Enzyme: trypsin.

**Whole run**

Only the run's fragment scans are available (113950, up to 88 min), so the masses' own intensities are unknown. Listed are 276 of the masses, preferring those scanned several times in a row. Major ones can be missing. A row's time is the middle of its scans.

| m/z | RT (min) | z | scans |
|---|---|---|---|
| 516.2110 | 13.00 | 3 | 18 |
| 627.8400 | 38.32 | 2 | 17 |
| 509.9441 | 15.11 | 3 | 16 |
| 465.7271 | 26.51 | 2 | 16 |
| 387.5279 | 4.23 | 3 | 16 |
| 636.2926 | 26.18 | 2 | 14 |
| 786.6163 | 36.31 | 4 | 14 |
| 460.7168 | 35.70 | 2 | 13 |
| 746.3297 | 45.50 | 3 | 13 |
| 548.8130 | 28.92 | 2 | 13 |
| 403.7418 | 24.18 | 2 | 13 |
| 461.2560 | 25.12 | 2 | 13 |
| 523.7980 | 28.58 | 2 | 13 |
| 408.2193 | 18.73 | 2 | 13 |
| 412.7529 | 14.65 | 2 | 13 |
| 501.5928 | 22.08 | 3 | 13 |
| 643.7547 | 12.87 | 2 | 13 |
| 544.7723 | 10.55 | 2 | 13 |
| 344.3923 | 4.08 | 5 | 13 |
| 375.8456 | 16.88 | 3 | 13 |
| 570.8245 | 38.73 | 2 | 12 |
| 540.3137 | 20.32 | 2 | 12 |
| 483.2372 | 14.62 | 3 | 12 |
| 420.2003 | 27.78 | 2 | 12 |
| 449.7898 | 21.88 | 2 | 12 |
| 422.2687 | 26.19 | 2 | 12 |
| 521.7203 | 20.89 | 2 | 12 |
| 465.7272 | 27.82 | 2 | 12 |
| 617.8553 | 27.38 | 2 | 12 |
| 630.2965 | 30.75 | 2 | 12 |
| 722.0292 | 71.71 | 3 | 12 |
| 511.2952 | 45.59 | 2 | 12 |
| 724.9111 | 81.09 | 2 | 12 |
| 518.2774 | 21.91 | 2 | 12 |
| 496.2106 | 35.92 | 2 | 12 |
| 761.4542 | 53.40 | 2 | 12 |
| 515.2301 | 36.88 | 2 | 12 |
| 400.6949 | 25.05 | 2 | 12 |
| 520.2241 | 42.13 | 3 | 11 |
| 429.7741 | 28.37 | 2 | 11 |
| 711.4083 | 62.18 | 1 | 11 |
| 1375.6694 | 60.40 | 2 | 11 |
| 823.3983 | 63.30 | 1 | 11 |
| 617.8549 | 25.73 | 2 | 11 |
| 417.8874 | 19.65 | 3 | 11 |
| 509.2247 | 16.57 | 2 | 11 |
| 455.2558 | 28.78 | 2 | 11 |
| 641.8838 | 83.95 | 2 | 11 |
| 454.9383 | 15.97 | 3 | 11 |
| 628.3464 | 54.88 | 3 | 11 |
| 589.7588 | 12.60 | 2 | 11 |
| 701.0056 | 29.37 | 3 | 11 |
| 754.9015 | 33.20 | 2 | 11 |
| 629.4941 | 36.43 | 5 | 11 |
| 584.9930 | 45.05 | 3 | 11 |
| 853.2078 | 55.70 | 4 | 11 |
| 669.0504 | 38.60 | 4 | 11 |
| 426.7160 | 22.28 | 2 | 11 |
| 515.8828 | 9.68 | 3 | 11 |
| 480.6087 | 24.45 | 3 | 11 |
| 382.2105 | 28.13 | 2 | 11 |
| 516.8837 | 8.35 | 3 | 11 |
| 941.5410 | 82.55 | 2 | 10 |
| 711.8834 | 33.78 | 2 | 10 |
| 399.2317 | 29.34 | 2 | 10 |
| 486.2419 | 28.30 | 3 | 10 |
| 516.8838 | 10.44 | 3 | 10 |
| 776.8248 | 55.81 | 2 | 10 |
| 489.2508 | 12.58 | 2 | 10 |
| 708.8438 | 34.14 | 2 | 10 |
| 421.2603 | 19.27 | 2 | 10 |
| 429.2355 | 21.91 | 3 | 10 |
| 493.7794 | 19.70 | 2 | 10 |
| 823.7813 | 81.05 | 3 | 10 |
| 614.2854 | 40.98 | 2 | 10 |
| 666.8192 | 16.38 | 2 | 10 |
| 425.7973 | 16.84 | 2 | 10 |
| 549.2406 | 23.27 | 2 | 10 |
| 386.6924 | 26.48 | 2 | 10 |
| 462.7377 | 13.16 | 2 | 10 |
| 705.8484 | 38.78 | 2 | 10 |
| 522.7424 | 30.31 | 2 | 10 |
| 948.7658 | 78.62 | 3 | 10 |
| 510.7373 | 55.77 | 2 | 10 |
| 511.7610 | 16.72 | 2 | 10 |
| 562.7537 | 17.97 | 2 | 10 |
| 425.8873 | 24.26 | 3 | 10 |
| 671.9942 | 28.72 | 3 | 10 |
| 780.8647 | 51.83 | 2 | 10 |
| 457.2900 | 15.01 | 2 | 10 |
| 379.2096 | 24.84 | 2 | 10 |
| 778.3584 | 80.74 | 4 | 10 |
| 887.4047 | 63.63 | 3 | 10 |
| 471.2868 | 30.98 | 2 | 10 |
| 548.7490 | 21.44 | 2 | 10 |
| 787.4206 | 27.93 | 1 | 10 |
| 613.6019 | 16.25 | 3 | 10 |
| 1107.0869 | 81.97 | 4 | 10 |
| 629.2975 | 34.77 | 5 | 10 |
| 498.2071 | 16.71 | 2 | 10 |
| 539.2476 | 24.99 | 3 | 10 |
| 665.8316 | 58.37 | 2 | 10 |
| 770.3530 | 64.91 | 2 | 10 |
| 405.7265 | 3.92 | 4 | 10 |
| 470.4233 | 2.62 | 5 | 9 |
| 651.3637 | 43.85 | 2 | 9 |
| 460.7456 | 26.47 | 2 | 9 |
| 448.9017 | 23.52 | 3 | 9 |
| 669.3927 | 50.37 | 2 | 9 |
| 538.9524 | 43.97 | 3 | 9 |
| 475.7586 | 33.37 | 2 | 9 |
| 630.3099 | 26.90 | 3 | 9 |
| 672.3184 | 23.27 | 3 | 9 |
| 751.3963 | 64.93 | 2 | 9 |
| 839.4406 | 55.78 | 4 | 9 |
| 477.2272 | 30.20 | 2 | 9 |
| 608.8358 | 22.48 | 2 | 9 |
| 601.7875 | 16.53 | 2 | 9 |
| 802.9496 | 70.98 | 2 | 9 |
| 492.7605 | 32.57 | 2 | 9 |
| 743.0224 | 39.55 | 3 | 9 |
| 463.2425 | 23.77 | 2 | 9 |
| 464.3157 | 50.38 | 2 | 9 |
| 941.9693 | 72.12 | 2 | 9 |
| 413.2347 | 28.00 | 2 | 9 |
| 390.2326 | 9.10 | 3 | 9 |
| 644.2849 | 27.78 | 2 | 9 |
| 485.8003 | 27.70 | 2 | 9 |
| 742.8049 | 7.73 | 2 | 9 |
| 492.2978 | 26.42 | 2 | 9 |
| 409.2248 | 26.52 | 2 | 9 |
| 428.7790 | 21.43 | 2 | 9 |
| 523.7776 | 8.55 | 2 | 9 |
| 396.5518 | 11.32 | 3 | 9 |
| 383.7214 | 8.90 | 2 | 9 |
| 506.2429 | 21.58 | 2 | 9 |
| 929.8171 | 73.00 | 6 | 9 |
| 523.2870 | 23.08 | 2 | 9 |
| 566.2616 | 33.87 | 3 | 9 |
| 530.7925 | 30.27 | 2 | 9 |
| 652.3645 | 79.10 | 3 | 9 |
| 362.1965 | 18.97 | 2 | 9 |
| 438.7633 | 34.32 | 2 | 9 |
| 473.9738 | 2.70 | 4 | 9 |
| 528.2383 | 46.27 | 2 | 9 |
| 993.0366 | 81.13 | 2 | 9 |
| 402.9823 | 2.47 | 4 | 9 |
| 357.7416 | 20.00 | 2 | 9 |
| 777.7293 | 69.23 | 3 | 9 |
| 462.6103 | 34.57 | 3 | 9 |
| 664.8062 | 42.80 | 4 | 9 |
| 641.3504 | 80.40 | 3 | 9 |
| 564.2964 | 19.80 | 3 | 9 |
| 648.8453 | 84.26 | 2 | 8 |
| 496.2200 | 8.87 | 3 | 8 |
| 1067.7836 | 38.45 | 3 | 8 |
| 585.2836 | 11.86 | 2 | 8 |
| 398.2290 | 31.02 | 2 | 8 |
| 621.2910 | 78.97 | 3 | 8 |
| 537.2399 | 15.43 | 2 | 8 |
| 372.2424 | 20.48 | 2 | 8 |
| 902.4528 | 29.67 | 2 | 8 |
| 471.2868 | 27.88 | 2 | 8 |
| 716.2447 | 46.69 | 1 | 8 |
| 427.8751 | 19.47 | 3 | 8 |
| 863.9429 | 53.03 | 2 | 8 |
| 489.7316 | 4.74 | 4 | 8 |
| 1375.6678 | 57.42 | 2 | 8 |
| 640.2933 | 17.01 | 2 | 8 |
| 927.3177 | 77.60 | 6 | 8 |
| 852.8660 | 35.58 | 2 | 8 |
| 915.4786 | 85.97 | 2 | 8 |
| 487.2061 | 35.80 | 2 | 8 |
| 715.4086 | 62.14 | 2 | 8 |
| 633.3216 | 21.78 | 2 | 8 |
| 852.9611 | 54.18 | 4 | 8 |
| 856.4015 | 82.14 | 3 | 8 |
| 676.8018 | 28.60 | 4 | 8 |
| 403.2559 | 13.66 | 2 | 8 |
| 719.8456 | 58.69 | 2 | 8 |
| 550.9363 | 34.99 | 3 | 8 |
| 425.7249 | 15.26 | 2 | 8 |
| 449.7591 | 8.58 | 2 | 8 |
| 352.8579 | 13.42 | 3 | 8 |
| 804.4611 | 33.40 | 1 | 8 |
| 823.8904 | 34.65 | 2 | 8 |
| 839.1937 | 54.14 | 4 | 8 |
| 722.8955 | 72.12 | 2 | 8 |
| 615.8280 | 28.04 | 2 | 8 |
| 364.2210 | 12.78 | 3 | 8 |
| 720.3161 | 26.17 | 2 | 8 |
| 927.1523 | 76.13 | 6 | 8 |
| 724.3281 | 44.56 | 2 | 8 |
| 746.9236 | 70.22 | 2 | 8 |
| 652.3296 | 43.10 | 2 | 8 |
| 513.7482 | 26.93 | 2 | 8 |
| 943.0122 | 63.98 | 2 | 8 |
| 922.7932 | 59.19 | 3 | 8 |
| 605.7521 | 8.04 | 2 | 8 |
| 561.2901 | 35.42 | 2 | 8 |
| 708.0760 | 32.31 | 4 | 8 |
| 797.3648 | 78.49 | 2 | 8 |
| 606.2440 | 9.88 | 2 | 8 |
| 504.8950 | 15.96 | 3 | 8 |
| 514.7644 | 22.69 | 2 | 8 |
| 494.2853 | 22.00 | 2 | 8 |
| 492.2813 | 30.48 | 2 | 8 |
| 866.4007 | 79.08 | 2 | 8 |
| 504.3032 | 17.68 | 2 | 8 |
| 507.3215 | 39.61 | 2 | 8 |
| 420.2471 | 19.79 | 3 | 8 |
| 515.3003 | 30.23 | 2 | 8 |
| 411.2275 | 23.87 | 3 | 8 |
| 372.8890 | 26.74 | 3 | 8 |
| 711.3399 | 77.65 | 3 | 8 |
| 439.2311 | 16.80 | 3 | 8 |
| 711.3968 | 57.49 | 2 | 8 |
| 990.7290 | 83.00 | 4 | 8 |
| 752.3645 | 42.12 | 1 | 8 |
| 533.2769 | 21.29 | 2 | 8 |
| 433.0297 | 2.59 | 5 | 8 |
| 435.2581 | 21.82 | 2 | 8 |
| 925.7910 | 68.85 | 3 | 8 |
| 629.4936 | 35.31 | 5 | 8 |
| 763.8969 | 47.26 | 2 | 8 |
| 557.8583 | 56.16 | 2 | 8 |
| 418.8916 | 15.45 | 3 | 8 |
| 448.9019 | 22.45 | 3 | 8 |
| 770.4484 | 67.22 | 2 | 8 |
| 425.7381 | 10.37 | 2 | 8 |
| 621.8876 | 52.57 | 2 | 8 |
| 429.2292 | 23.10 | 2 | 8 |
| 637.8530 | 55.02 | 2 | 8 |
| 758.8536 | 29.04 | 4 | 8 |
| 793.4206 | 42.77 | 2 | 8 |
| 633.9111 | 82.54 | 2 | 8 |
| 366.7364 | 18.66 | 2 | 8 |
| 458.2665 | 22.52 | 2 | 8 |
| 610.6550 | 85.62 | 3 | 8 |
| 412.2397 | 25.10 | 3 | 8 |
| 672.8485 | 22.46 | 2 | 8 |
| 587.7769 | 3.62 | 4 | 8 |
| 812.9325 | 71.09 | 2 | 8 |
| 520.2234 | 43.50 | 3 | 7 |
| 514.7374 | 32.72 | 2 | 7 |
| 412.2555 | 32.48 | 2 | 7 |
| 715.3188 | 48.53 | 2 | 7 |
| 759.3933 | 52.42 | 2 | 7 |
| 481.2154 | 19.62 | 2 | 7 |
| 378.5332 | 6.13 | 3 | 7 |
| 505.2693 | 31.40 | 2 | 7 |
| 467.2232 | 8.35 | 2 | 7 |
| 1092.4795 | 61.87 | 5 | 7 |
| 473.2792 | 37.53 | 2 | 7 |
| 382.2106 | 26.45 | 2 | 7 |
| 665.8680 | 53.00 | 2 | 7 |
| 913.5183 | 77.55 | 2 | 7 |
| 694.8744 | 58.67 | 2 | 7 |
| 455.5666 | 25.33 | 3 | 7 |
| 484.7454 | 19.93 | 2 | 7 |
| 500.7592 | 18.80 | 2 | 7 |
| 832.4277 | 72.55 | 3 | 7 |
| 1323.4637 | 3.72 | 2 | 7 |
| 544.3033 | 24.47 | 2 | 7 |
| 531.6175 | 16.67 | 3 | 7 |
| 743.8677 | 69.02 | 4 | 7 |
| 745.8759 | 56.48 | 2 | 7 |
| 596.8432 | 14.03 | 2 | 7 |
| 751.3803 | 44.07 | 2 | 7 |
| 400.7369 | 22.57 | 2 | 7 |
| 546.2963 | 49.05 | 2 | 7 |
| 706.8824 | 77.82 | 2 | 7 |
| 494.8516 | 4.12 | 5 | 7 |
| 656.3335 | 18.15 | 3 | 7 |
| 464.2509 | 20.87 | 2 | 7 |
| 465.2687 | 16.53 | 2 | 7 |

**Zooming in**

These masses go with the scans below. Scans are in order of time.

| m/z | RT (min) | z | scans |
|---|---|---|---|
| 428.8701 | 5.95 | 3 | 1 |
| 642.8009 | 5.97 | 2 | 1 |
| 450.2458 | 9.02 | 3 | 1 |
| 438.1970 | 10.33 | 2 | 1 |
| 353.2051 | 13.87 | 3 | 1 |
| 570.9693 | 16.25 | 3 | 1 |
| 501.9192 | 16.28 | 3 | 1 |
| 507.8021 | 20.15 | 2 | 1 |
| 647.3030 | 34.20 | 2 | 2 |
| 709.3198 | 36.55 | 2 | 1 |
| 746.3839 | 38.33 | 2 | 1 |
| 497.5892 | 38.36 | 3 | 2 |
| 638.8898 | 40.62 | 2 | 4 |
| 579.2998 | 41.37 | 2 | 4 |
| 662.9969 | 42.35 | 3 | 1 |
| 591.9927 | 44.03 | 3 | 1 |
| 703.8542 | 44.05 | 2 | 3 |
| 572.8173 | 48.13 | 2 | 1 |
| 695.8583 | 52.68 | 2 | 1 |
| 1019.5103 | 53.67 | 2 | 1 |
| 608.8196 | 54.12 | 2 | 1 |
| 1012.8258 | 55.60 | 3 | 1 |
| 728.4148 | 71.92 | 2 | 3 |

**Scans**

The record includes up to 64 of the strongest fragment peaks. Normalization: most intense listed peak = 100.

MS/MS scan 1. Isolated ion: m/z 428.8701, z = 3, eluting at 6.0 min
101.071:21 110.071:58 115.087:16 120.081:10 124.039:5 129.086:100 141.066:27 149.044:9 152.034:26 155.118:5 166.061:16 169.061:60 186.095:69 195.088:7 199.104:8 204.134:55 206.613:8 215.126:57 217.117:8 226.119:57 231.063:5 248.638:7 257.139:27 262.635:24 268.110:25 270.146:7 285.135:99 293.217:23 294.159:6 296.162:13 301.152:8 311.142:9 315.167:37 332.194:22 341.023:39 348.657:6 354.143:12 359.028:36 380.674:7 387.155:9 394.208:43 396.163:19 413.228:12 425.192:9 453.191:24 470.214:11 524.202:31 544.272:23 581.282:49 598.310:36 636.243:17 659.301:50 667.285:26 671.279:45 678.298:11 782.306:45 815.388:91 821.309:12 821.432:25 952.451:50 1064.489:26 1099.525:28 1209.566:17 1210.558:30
Peaks accounted for:
204.134,y2 +GK
332.194,y3 +Q
215.126,y4(2+) +P
544.272,y5 +D
659.301,y6 +D
815.388,y8 +GV
952.451,y9 +H
1099.525,y10 +F
470.214,b4
315.167,y3-NH3
206.613,y4-NH3(2+)
1209.566,y11-H2O
1210.558,y11-NH3
169.061,b2-NH3
453.191,b4-NH3
294.159,int. HGV
101.071,Imm-Q
110.071,Imm-H
120.081,Imm-F
Assignment: GQFHGVDDPQGK
Posterior probability: 0.99

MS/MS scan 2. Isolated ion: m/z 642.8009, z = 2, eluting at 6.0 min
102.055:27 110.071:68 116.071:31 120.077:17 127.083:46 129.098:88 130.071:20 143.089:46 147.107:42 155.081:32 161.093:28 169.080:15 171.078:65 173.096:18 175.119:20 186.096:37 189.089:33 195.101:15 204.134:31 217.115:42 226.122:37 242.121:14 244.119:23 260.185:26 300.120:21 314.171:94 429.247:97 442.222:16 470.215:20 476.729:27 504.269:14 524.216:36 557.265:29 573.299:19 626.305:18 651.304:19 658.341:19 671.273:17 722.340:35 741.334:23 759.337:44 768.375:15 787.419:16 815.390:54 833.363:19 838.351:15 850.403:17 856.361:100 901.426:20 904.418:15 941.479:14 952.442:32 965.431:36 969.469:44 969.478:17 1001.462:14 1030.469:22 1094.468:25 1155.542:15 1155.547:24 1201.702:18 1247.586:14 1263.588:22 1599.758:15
The same neutral mass as scan 1, at another charge and at about the same time. The peaks in common include scan 1's b4, y2, y8 and y9.
Peaks accounted for:
204.134,y2 +GK
429.247,y4 +PQ
815.390,y8
952.442,y9 +H
476.729,y9(2+)
470.215,b4
626.305,b6 +GV
741.334,b7 +D
856.361,b8 +D
838.351,b8-H2O
442.222,a4
110.071,Imm-H
Assignment: GQFHGVDDPQGK
Posterior probability: 0.99

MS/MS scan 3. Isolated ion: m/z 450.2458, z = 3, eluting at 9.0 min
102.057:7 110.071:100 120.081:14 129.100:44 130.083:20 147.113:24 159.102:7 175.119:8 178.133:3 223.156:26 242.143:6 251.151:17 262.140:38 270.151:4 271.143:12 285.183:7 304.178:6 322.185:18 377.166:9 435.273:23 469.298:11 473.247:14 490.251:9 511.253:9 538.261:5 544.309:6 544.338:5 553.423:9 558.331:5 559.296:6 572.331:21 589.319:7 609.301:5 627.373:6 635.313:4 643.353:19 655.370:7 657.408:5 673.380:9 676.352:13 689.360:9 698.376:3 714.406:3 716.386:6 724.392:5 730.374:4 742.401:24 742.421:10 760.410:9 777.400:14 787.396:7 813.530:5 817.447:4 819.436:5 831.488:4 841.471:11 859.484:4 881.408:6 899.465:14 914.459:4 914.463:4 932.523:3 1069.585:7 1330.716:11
Peaks accounted for:
147.113,y1 +K
262.140,y2 +D
377.166,y3 +D
490.251,y4 +L
589.319,y5 +V
676.352,y6 +S
777.400,y7 +T
914.459,y8 +H
251.151,b2 +HI
322.185,b3 +A
435.273,b4 +I
572.331,b5 +H
673.380,b6 +T
760.410,b7 +S
859.484,b8 +V
304.178,b3-H2O
655.370,b6-H2O
742.401,b7-H2O
841.471,b8-H2O
1069.585,b10-H2O
223.156,a2
544.338,a5
831.488,a8
110.071,Imm-H
Assignment: HIAIHTSVLDDK
Posterior probability: 0.99

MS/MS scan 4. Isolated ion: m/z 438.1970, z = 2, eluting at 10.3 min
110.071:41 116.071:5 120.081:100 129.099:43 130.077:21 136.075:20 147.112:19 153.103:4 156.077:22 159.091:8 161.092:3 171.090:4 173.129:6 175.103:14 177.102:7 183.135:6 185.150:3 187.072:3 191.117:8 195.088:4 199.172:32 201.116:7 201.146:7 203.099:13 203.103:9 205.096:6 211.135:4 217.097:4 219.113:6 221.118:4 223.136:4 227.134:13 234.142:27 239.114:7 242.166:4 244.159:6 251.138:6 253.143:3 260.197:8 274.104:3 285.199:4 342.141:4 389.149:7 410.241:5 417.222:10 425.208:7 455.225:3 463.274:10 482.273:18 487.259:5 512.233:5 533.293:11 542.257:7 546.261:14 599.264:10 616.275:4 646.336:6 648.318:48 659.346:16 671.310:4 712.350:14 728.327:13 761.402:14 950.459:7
Peaks accounted for:
156.077,y1 +H
342.141,y3 +DA
455.225,y4 +L
542.257,y5 +S
728.327,y7 +GE
205.096,b2 +FG
219.113,y4-H2O(2+)
177.102,a2
274.104,int. GES
110.071,Imm-H
120.081,Imm-F
Assignment: FGESLDAH
Posterior probability: 0.90

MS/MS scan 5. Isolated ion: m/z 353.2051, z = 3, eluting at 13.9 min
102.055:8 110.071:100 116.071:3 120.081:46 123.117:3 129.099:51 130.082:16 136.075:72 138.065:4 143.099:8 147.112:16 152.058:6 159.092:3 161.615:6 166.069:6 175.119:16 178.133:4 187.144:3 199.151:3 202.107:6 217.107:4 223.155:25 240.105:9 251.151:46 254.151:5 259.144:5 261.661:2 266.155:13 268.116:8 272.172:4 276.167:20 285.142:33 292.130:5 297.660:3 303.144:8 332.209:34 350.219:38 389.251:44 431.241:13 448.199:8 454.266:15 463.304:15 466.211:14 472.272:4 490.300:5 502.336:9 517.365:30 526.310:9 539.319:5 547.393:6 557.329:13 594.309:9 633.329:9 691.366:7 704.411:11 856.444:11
Peaks accounted for:
147.112,y1 +K
431.241,y3 +FH
594.309,y4 +Y
297.660,y4(2+)
251.151,b2 +HL
350.219,b3 +V
463.304,b4 +L
332.209,b3-H2O
223.155,a2
448.199,int. YFH
110.071,Imm-H
120.081,Imm-F
136.075,Imm-Y
Assignment: HLVLYFHK as its M+1 isotope
Posterior probability: 0.95

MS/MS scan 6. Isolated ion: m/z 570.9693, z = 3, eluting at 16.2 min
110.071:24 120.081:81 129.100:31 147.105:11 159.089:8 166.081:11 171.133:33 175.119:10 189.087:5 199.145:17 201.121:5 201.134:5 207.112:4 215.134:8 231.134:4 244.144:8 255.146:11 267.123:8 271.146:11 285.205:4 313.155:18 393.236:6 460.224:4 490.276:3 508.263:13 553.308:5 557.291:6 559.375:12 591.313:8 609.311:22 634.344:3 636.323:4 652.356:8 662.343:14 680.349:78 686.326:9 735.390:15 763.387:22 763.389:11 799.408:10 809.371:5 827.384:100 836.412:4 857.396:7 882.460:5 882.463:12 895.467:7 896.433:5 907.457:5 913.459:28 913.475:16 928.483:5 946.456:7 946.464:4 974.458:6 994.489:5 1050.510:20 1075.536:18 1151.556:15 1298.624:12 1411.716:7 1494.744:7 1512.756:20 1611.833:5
Peaks accounted for:
175.119,y1 +R
686.326,y6
799.408,y7 +L
913.459,y8 +N
1050.510,y9 +H
1151.556,y10 +T
1298.624,y11 +F
1411.716,y12 +L
1512.756,y13 +T
1611.833,y14 +V
199.145,b2 +VV
896.433,y8-NH3
1494.744,y13-H2O
895.467,b8-NH3
110.071,Imm-H
120.081,Imm-F
Assignment: VVTLFTHNLESSHAR
Posterior probability: 0.99

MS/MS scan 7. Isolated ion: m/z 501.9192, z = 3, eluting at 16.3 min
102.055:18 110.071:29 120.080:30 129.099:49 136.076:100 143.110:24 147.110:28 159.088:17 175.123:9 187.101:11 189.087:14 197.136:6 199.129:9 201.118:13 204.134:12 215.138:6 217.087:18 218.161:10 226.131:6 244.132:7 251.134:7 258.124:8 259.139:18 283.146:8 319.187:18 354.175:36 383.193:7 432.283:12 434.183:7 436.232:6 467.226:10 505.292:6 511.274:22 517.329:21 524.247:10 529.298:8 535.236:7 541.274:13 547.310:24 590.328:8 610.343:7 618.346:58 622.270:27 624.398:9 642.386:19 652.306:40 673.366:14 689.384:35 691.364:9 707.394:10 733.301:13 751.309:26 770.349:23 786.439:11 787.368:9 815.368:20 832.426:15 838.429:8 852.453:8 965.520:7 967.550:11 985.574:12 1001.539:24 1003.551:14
Peaks accounted for:
432.283,y4
547.310,y5 +D
618.346,y6 +A
689.384,y7 +A
852.453,y8 +Y
467.226,b4
524.247,b5 +G
652.306,b6 +Q
815.368,b7 +Y
529.298,y5-H2O
189.087,a2
436.232,int. HLGQ
102.055,Imm-E
110.071,Imm-H
136.076,Imm-Y
Assignment: SEHLGQYAADLTAK
Posterior probability: 0.99

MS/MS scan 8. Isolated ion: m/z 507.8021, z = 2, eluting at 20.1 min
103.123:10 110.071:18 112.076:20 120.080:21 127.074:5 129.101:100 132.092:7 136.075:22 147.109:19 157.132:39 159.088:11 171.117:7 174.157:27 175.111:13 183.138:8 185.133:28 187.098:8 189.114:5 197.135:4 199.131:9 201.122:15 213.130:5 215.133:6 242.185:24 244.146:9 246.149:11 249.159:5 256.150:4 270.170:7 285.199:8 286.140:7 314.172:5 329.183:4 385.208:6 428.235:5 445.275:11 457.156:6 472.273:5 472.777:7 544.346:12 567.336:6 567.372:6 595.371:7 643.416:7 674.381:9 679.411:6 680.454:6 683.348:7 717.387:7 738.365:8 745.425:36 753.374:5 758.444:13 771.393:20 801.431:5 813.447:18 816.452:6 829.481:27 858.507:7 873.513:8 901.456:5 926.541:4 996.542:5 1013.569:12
Peaks accounted for:
445.275,y4
544.346,y5 +V
643.416,y6 +V
758.444,y7 +D
829.481,y8 +A
129.101,y1-H2O
201.122,y2-NH3
329.183,y3-NH3
157.132,a2
Assignment: ALADVVVQAK as its M+1 isotope
Posterior probability: 0.95

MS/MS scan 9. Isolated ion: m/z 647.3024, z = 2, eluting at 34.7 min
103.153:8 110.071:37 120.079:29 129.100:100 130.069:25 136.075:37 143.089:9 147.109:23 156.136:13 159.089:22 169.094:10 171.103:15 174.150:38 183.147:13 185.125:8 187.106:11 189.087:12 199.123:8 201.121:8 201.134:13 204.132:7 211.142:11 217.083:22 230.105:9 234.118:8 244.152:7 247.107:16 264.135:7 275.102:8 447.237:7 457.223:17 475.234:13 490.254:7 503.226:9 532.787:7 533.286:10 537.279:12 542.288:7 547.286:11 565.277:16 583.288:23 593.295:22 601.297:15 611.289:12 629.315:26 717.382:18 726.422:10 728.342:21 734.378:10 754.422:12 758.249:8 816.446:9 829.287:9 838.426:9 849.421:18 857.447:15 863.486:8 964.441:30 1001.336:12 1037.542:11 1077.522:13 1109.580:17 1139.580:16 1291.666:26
Peaks accounted for:
734.378,y6
849.421,y7 +D
964.441,y8 +D
1077.522,y9 +I
217.083,b2 +SE
189.087,a2
Assignment: SEIDDTVDIMR
Posterior probability: 0.75

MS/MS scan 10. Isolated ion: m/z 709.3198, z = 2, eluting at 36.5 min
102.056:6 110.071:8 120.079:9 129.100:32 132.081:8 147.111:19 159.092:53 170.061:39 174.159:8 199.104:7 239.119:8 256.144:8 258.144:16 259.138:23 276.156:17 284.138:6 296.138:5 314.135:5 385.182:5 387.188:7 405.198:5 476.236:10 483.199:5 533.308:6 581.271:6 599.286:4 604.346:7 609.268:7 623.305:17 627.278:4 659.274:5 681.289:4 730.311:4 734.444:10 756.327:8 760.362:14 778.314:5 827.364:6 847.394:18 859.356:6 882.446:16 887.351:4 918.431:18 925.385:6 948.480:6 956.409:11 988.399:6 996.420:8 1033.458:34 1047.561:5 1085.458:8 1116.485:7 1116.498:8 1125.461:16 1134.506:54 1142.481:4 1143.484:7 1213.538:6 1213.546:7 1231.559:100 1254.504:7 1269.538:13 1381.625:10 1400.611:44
Peaks accounted for:
147.111,y1 +K
276.156,y2 +E
405.198,y3 +E
476.236,y4 +A
623.305,y5 +F
760.362,y6 +H
847.394,y7 +S
918.431,y8 +A
1033.458,y9 +D
1134.506,y10 +T
1231.559,y11 +P
284.138,b2 +WP
1142.481,b10
258.144,y2-H2O
387.188,y3-H2O
1116.498,y10-H2O
1213.546,y11-H2O
256.144,a2
296.138,int. ASH
314.135,int. PTD
102.056,Imm-E
110.071,Imm-H
120.079,Imm-F
159.092,Imm-W
Assignment: WPTDASHFAEEK
Posterior probability: 0.99

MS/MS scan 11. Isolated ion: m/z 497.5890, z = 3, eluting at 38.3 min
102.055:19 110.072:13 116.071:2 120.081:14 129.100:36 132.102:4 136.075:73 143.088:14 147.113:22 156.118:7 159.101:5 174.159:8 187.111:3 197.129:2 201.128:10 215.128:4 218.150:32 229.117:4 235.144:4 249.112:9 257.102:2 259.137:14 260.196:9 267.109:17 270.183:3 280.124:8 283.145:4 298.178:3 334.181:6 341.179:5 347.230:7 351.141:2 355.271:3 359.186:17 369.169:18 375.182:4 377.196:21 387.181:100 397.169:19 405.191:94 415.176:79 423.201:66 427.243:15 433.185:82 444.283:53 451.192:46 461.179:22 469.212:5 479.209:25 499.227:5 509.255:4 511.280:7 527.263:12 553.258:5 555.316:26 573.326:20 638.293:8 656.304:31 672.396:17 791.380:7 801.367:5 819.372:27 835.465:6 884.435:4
Peaks accounted for:
147.113,y1 +K
260.196,y2 +L
347.230,y3 +S
444.283,y4 +P
573.326,y5 +E
672.396,y6 +V
835.465,y7 +Y
267.109,b2 +EH
527.263,b4 +FL
656.304,b5 +E
819.372,b6 +Y
555.316,y5-H2O
509.255,b4-H2O
638.293,b5-H2O
801.367,b6-H2O
102.055,a1
791.380,a6
298.178,int. PSL
110.072,Imm-H
120.081,Imm-F
136.075,Imm-Y
Assignment: EHFLEYVEPSLK
Posterior probability: 0.99

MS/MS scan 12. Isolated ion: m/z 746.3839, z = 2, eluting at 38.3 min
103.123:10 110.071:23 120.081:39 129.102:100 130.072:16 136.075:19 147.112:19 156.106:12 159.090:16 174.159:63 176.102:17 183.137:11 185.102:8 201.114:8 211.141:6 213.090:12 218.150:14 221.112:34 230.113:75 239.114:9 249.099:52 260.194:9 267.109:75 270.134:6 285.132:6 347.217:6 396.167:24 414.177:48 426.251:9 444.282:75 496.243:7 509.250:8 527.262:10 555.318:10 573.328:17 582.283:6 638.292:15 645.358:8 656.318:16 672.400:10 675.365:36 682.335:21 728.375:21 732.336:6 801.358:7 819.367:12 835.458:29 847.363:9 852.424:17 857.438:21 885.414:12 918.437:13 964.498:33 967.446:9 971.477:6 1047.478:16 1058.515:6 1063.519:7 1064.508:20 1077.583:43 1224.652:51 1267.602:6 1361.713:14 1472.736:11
Peaks accounted for:
147.112,y1 +K
260.194,y2 +L
444.282,y4 +PS
573.328,y5 +E
672.400,y6 +V
835.458,y7 +Y
964.498,y8 +E
1077.583,y9 +L
1224.652,y10 +F
1361.713,y11 +H
267.109,b2 +EH
414.177,b3 +F
527.262,b4 +L
819.367,b6 +EY
918.437,b7 +V
1047.478,b8 +E
129.102,y1-H2O
555.318,y5-H2O
249.099,b2-H2O
396.167,b3-H2O
509.250,b4-H2O
638.292,b5-H2O
801.358,b6-H2O
239.114,a2
110.071,Imm-H
120.081,Imm-F
136.075,Imm-Y
Assignment: EHFLEYVEPSLK as its M+1 isotope
Posterior probability: 0.99

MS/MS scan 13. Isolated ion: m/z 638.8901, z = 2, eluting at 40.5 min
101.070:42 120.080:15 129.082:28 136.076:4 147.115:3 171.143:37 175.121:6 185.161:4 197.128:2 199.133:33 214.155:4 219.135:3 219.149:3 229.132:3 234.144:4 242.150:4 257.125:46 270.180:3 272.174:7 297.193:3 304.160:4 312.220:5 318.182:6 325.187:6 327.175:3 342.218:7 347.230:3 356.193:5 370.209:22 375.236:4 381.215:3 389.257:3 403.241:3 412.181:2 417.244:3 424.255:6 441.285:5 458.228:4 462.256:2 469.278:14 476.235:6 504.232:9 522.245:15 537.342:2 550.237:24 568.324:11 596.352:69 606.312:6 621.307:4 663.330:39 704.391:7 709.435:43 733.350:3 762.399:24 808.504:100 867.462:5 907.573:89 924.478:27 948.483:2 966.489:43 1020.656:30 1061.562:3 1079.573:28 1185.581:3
Peaks accounted for:
175.121,y1 +R
272.174,y2 +P
596.352,y6
709.435,y7 +I
808.504,y8 +V
907.573,y9 +V
1020.656,y10 +I
257.125,b3 +GAQ
370.209,b4 +I
469.278,b5 +V
101.070,a2
229.132,a3
441.285,a5
197.128,int. VP
214.155,int. QI-CO
242.150,int. QI
325.187,int. PAGV
Assignment: GAQIVVIPAGVPR
Posterior probability: 0.99

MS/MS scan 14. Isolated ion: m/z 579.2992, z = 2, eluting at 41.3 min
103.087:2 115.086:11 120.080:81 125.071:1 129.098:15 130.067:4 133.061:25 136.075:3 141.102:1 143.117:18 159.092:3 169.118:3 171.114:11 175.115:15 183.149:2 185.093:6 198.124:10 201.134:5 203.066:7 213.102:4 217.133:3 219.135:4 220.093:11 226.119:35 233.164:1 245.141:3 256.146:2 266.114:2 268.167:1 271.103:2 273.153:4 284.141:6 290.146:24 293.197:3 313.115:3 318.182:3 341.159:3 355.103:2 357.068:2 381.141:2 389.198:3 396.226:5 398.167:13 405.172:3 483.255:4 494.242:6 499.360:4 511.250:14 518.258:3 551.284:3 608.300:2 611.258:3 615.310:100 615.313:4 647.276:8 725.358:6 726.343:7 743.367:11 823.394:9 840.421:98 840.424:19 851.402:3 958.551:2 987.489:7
Peaks accounted for:
290.146,y2 +DR
405.172,y3 +D
518.258,y4 +L
615.310,y5 +P
743.367,y6 +Q
840.421,y7 +P
987.489,y8 +F
171.114,b2 +GL
318.182,b3 +F
725.358,y6-H2O
726.343,y6-NH3
823.394,y7-NH3
143.117,a2
198.124,int. PQ-CO
226.119,int. PQ
551.284,int. PQPLD
120.080,Imm-F
Assignment: GLFPQPLDDR
Posterior probability: 0.99

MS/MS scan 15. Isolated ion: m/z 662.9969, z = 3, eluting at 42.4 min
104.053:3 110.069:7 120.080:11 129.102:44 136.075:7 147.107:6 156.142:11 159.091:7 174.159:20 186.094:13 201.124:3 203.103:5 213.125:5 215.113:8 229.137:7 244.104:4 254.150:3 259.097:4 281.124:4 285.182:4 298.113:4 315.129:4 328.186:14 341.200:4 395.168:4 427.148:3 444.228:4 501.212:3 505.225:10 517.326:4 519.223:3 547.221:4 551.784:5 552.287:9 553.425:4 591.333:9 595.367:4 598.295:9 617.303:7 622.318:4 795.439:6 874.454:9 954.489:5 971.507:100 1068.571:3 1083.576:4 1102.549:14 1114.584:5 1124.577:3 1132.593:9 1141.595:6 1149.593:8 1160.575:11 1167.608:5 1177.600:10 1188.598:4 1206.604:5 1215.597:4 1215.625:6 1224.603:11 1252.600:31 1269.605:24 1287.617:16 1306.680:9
Peaks accounted for:
874.454,y7
971.507,y8 +P
1102.549,y9 +M
551.784,y9(2+)
1215.625,y10 +L
315.129,b3 +ANE
954.489,y8-NH3
427.148,b4-NH3
328.186,int. IDV
104.053,Imm-M
110.069,Imm-H
136.075,Imm-Y
552.287,y9(2+)+i
Assignment: ANEEIDVLMPGYTHLQR as its M+1 isotope
Posterior probability: 0.80

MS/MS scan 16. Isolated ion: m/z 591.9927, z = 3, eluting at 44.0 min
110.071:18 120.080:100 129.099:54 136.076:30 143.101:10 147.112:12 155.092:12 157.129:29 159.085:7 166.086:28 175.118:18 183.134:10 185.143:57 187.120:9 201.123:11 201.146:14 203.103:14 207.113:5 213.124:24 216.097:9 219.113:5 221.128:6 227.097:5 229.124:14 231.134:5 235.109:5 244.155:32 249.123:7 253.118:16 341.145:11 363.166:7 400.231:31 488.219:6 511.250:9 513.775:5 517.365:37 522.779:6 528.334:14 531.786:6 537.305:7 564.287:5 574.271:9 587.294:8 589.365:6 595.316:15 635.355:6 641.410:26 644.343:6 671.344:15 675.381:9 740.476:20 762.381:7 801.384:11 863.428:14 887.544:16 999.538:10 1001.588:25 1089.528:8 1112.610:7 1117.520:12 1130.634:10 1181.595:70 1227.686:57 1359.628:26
Peaks accounted for:
175.118,y1 +R
400.231,y3 +PQ
528.334,y4 +K
641.410,y5 +L
740.476,y6 +V
887.544,y7 +F
1001.588,y8 +N
1130.634,y9 +E
1227.686,y10 +P
644.343,b6
1112.610,y9-H2O
341.145,int. NPE
363.166,int. FTN
120.080,Imm-F
Assignment: LAFTNPENFVLKPQR
Posterior probability: 0.99

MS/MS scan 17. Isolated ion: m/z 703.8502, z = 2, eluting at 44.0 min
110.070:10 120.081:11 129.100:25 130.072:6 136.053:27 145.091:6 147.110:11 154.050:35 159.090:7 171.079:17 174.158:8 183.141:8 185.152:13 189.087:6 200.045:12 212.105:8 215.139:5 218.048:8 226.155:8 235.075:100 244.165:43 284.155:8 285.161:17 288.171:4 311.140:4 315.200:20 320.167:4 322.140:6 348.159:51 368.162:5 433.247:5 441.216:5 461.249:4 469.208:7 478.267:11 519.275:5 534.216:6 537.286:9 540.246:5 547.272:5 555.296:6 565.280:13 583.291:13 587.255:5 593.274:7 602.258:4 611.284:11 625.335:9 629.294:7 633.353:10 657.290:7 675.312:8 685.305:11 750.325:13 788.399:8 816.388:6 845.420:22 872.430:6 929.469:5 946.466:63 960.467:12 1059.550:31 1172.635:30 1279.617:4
Peaks accounted for:
147.110,y1 +K
244.165,y2 +P
315.200,y3 +A
478.267,y4 +Y
625.335,y5 +F
788.399,y6 +Y
845.420,y7 +G
946.466,y8 +T
1059.550,y9 +I
1172.635,y10 +L
235.075,b2 +SM[+15.9949]
348.159,b3 +L
226.155,y2-H2O
320.167,a3
215.139,int. IT
311.140,int. YF
322.140,int. TGY
368.162,int. GYF
469.208,int. TGYF
120.081,Imm-F
Assignment: SM[+15.9949]LITGYFYAPK
Posterior probability: 0.90

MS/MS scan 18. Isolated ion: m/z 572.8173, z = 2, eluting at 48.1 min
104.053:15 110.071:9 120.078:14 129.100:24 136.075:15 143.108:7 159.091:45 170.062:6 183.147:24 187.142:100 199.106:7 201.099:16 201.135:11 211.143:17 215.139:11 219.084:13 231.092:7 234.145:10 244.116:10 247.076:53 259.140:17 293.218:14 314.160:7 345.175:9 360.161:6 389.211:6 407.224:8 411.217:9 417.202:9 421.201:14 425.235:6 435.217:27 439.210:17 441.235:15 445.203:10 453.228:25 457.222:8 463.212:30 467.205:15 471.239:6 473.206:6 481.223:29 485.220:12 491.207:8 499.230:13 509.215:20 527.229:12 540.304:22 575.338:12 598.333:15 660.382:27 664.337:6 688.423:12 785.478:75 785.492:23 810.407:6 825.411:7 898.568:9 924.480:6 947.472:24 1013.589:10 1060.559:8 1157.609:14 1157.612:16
Peaks accounted for:
575.338,y5
688.423,y6 +I
785.478,y7 +P
898.568,y8 +L
1013.589,y9 +D
247.076,b2 +MD
360.161,b3 +L
219.084,a2
104.053,Imm-M
Assignment: MDLPITEVVK
Posterior probability: 0.99

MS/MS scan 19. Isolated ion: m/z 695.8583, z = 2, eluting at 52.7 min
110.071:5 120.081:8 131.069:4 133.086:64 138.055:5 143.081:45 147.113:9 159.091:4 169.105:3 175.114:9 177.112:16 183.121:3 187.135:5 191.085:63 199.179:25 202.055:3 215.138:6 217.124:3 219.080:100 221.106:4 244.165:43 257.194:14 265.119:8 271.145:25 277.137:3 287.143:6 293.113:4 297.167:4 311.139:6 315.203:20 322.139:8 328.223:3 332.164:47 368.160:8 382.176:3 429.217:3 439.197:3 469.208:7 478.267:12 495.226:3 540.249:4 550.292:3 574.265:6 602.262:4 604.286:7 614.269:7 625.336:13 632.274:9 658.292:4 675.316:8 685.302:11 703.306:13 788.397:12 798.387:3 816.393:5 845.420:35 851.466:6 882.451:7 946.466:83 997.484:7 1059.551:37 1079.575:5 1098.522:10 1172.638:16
Relative to scan 17, the neutral mass is about 15.98 Da lighter. Recurring here: that scan's y3, y4, y5, y6, y7, y8, y9 and y10.
Peaks accounted for:
147.113,y1 +K
244.165,y2 +P
315.203,y3 +A
478.267,y4 +Y
625.336,y5 +F
788.397,y6 +Y
845.420,y7 +G
946.466,y8 +T
1059.551,y9 +I
1172.638,y10 +L
219.080,b2 +SM
332.164,b3 +L
191.085,a2
215.138,int. IT
311.139,int. YF
322.139,int. TGY
328.223,int. LIT
368.160,int. GYF
382.176,int. FYA
469.208,int. TGYF
120.081,Imm-F
Assignment: SMLITGYFYAPK
Posterior probability: 0.99

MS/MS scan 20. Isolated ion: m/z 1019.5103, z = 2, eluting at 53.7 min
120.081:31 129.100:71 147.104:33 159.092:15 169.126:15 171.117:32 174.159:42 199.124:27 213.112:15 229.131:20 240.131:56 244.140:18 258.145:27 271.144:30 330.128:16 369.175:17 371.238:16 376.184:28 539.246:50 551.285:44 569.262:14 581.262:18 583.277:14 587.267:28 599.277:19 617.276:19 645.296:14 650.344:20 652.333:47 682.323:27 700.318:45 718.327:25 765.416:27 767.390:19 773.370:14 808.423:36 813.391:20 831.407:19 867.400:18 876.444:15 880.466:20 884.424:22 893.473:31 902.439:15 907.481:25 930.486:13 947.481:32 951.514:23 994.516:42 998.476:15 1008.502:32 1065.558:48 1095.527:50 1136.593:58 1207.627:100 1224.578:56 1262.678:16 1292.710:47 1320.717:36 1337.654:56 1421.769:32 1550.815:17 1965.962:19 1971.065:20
Peaks accounted for:
551.285,y4
650.344,y5 +V
808.423,y7 +SA
907.481,y8 +V
994.516,y9 +S
1065.558,y10 +A
1136.593,y11 +A
1207.627,y12 +A
1320.717,y13 +I
1421.769,y14 +T
1550.815,y15 +E
617.276,b6
718.327,b7 +T
831.407,b8 +I
902.439,b9 +A
129.100,y1-H2O
767.390,y15-NH3(2+)
369.175,b4-H2O
599.277,b6-H2O
700.318,b7-H2O
813.391,b8-H2O
884.424,b9-H2O
258.145,a3
376.184,int. VFE
120.081,Imm-F
Assignment: PTSTTETIAAASVSAVFEQK
Posterior probability: 0.90

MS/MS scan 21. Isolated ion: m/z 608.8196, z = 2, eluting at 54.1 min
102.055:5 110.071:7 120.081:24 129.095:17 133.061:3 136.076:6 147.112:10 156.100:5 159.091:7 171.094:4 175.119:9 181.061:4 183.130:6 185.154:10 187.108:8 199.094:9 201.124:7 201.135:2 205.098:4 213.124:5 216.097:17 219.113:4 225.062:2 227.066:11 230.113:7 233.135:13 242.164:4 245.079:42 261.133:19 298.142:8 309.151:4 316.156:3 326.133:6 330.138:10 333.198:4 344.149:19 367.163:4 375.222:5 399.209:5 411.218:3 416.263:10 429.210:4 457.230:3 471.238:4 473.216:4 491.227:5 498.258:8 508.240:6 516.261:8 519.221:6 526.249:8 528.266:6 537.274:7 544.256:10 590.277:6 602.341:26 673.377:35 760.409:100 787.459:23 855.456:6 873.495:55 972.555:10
Peaks accounted for:
175.119,y1 +R
416.263,y4 +AGI
602.341,y5 +W
673.377,y6 +A
760.409,y7 +S
873.495,y8 +L
972.555,y9 +V
245.079,b2 +ED
344.149,b3 +V
457.230,b4 +L
544.256,b5 +S
227.066,b2-H2O
326.133,b3-H2O
526.249,b5-H2O
102.055,a1
201.124,int. LS
159.091,Imm-W
Assignment: EDVLSAWAGIR
Posterior probability: 0.99

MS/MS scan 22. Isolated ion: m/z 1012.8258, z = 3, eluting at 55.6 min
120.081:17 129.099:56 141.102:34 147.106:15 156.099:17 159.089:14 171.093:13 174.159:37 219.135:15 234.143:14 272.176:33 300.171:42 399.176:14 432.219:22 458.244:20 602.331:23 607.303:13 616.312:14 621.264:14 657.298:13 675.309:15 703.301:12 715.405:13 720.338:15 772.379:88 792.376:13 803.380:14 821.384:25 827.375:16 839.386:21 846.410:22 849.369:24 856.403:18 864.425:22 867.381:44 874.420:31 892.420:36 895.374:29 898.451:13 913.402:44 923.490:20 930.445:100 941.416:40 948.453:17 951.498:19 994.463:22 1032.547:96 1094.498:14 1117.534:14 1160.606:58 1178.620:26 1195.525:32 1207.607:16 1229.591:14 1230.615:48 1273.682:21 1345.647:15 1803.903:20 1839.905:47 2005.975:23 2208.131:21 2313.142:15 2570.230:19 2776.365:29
Peaks accounted for: no assignments
Assignment: no reliable match

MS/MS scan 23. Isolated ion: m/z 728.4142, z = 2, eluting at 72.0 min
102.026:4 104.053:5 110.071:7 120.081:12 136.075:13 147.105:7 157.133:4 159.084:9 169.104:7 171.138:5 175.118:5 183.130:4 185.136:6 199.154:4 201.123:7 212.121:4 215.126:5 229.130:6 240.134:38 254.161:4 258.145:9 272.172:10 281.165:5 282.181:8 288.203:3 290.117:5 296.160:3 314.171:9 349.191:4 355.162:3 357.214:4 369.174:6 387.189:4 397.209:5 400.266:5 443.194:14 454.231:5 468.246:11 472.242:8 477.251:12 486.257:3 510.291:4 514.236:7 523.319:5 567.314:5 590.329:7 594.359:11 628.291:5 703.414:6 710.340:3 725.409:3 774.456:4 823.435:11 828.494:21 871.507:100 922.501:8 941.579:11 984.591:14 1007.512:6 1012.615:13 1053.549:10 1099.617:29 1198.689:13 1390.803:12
Peaks accounted for:
349.191,y3 +AMK
477.251,y4 +Q
590.329,y5 +I
703.414,y6 +L
774.456,y7 +A
871.507,y8 +P
984.591,y9 +I
1099.617,y10 +D
1198.689,y11 +V
258.145,b3 +GTV
357.214,b4 +V
472.242,b5 +D
240.134,b3-H2O
454.231,b5-H2O
567.314,b6-H2O
201.123,int. TV
282.181,int. IPA
314.171,int. VVD
397.209,int. DIPA
594.359,int. PALIQA
104.053,Imm-M
Assignment: GTVVDIPALIQAMK
Posterior probability: 0.99

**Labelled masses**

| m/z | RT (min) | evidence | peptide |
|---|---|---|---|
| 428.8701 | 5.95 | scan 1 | GQFHGVDDPQGK |
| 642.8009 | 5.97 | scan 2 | GQFHGVDDPQGK |
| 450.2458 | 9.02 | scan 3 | HIAIHTSVLDDK |
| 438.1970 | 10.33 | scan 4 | FGESLDAH |
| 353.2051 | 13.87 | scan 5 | HLVLYFHK as its M+1 isotope |
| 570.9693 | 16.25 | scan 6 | VVTLFTHNLESSHAR |
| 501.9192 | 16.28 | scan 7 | SEHLGQYAADLTAK |
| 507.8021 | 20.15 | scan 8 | ALADVVVQAK as its M+1 isotope |
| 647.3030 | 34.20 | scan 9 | SEIDDTVDIMR (uncertain) |
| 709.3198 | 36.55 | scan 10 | WPTDASHFAEEK |
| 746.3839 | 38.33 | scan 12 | EHFLEYVEPSLK as its M+1 isotope |
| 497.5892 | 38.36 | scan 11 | EHFLEYVEPSLK |
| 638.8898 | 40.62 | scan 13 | GAQIVVIPAGVPR |
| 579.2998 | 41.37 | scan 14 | GLFPQPLDDR |
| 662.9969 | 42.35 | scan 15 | ANEEIDVLMPGYTHLQR as its M+1 isotope (uncertain) |
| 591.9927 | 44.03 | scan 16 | LAFTNPENFVLKPQR |
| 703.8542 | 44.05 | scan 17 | SM[+15.9949]LITGYFYAPK |
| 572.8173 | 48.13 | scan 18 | MDLPITEVVK |
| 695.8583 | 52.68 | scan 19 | SMLITGYFYAPK |
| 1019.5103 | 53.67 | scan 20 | PTSTTETIAAASVSAVFEQK |
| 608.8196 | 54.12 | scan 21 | EDVLSAWAGIR |
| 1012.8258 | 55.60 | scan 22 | unknown |
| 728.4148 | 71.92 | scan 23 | GTVVDIPALIQAMK |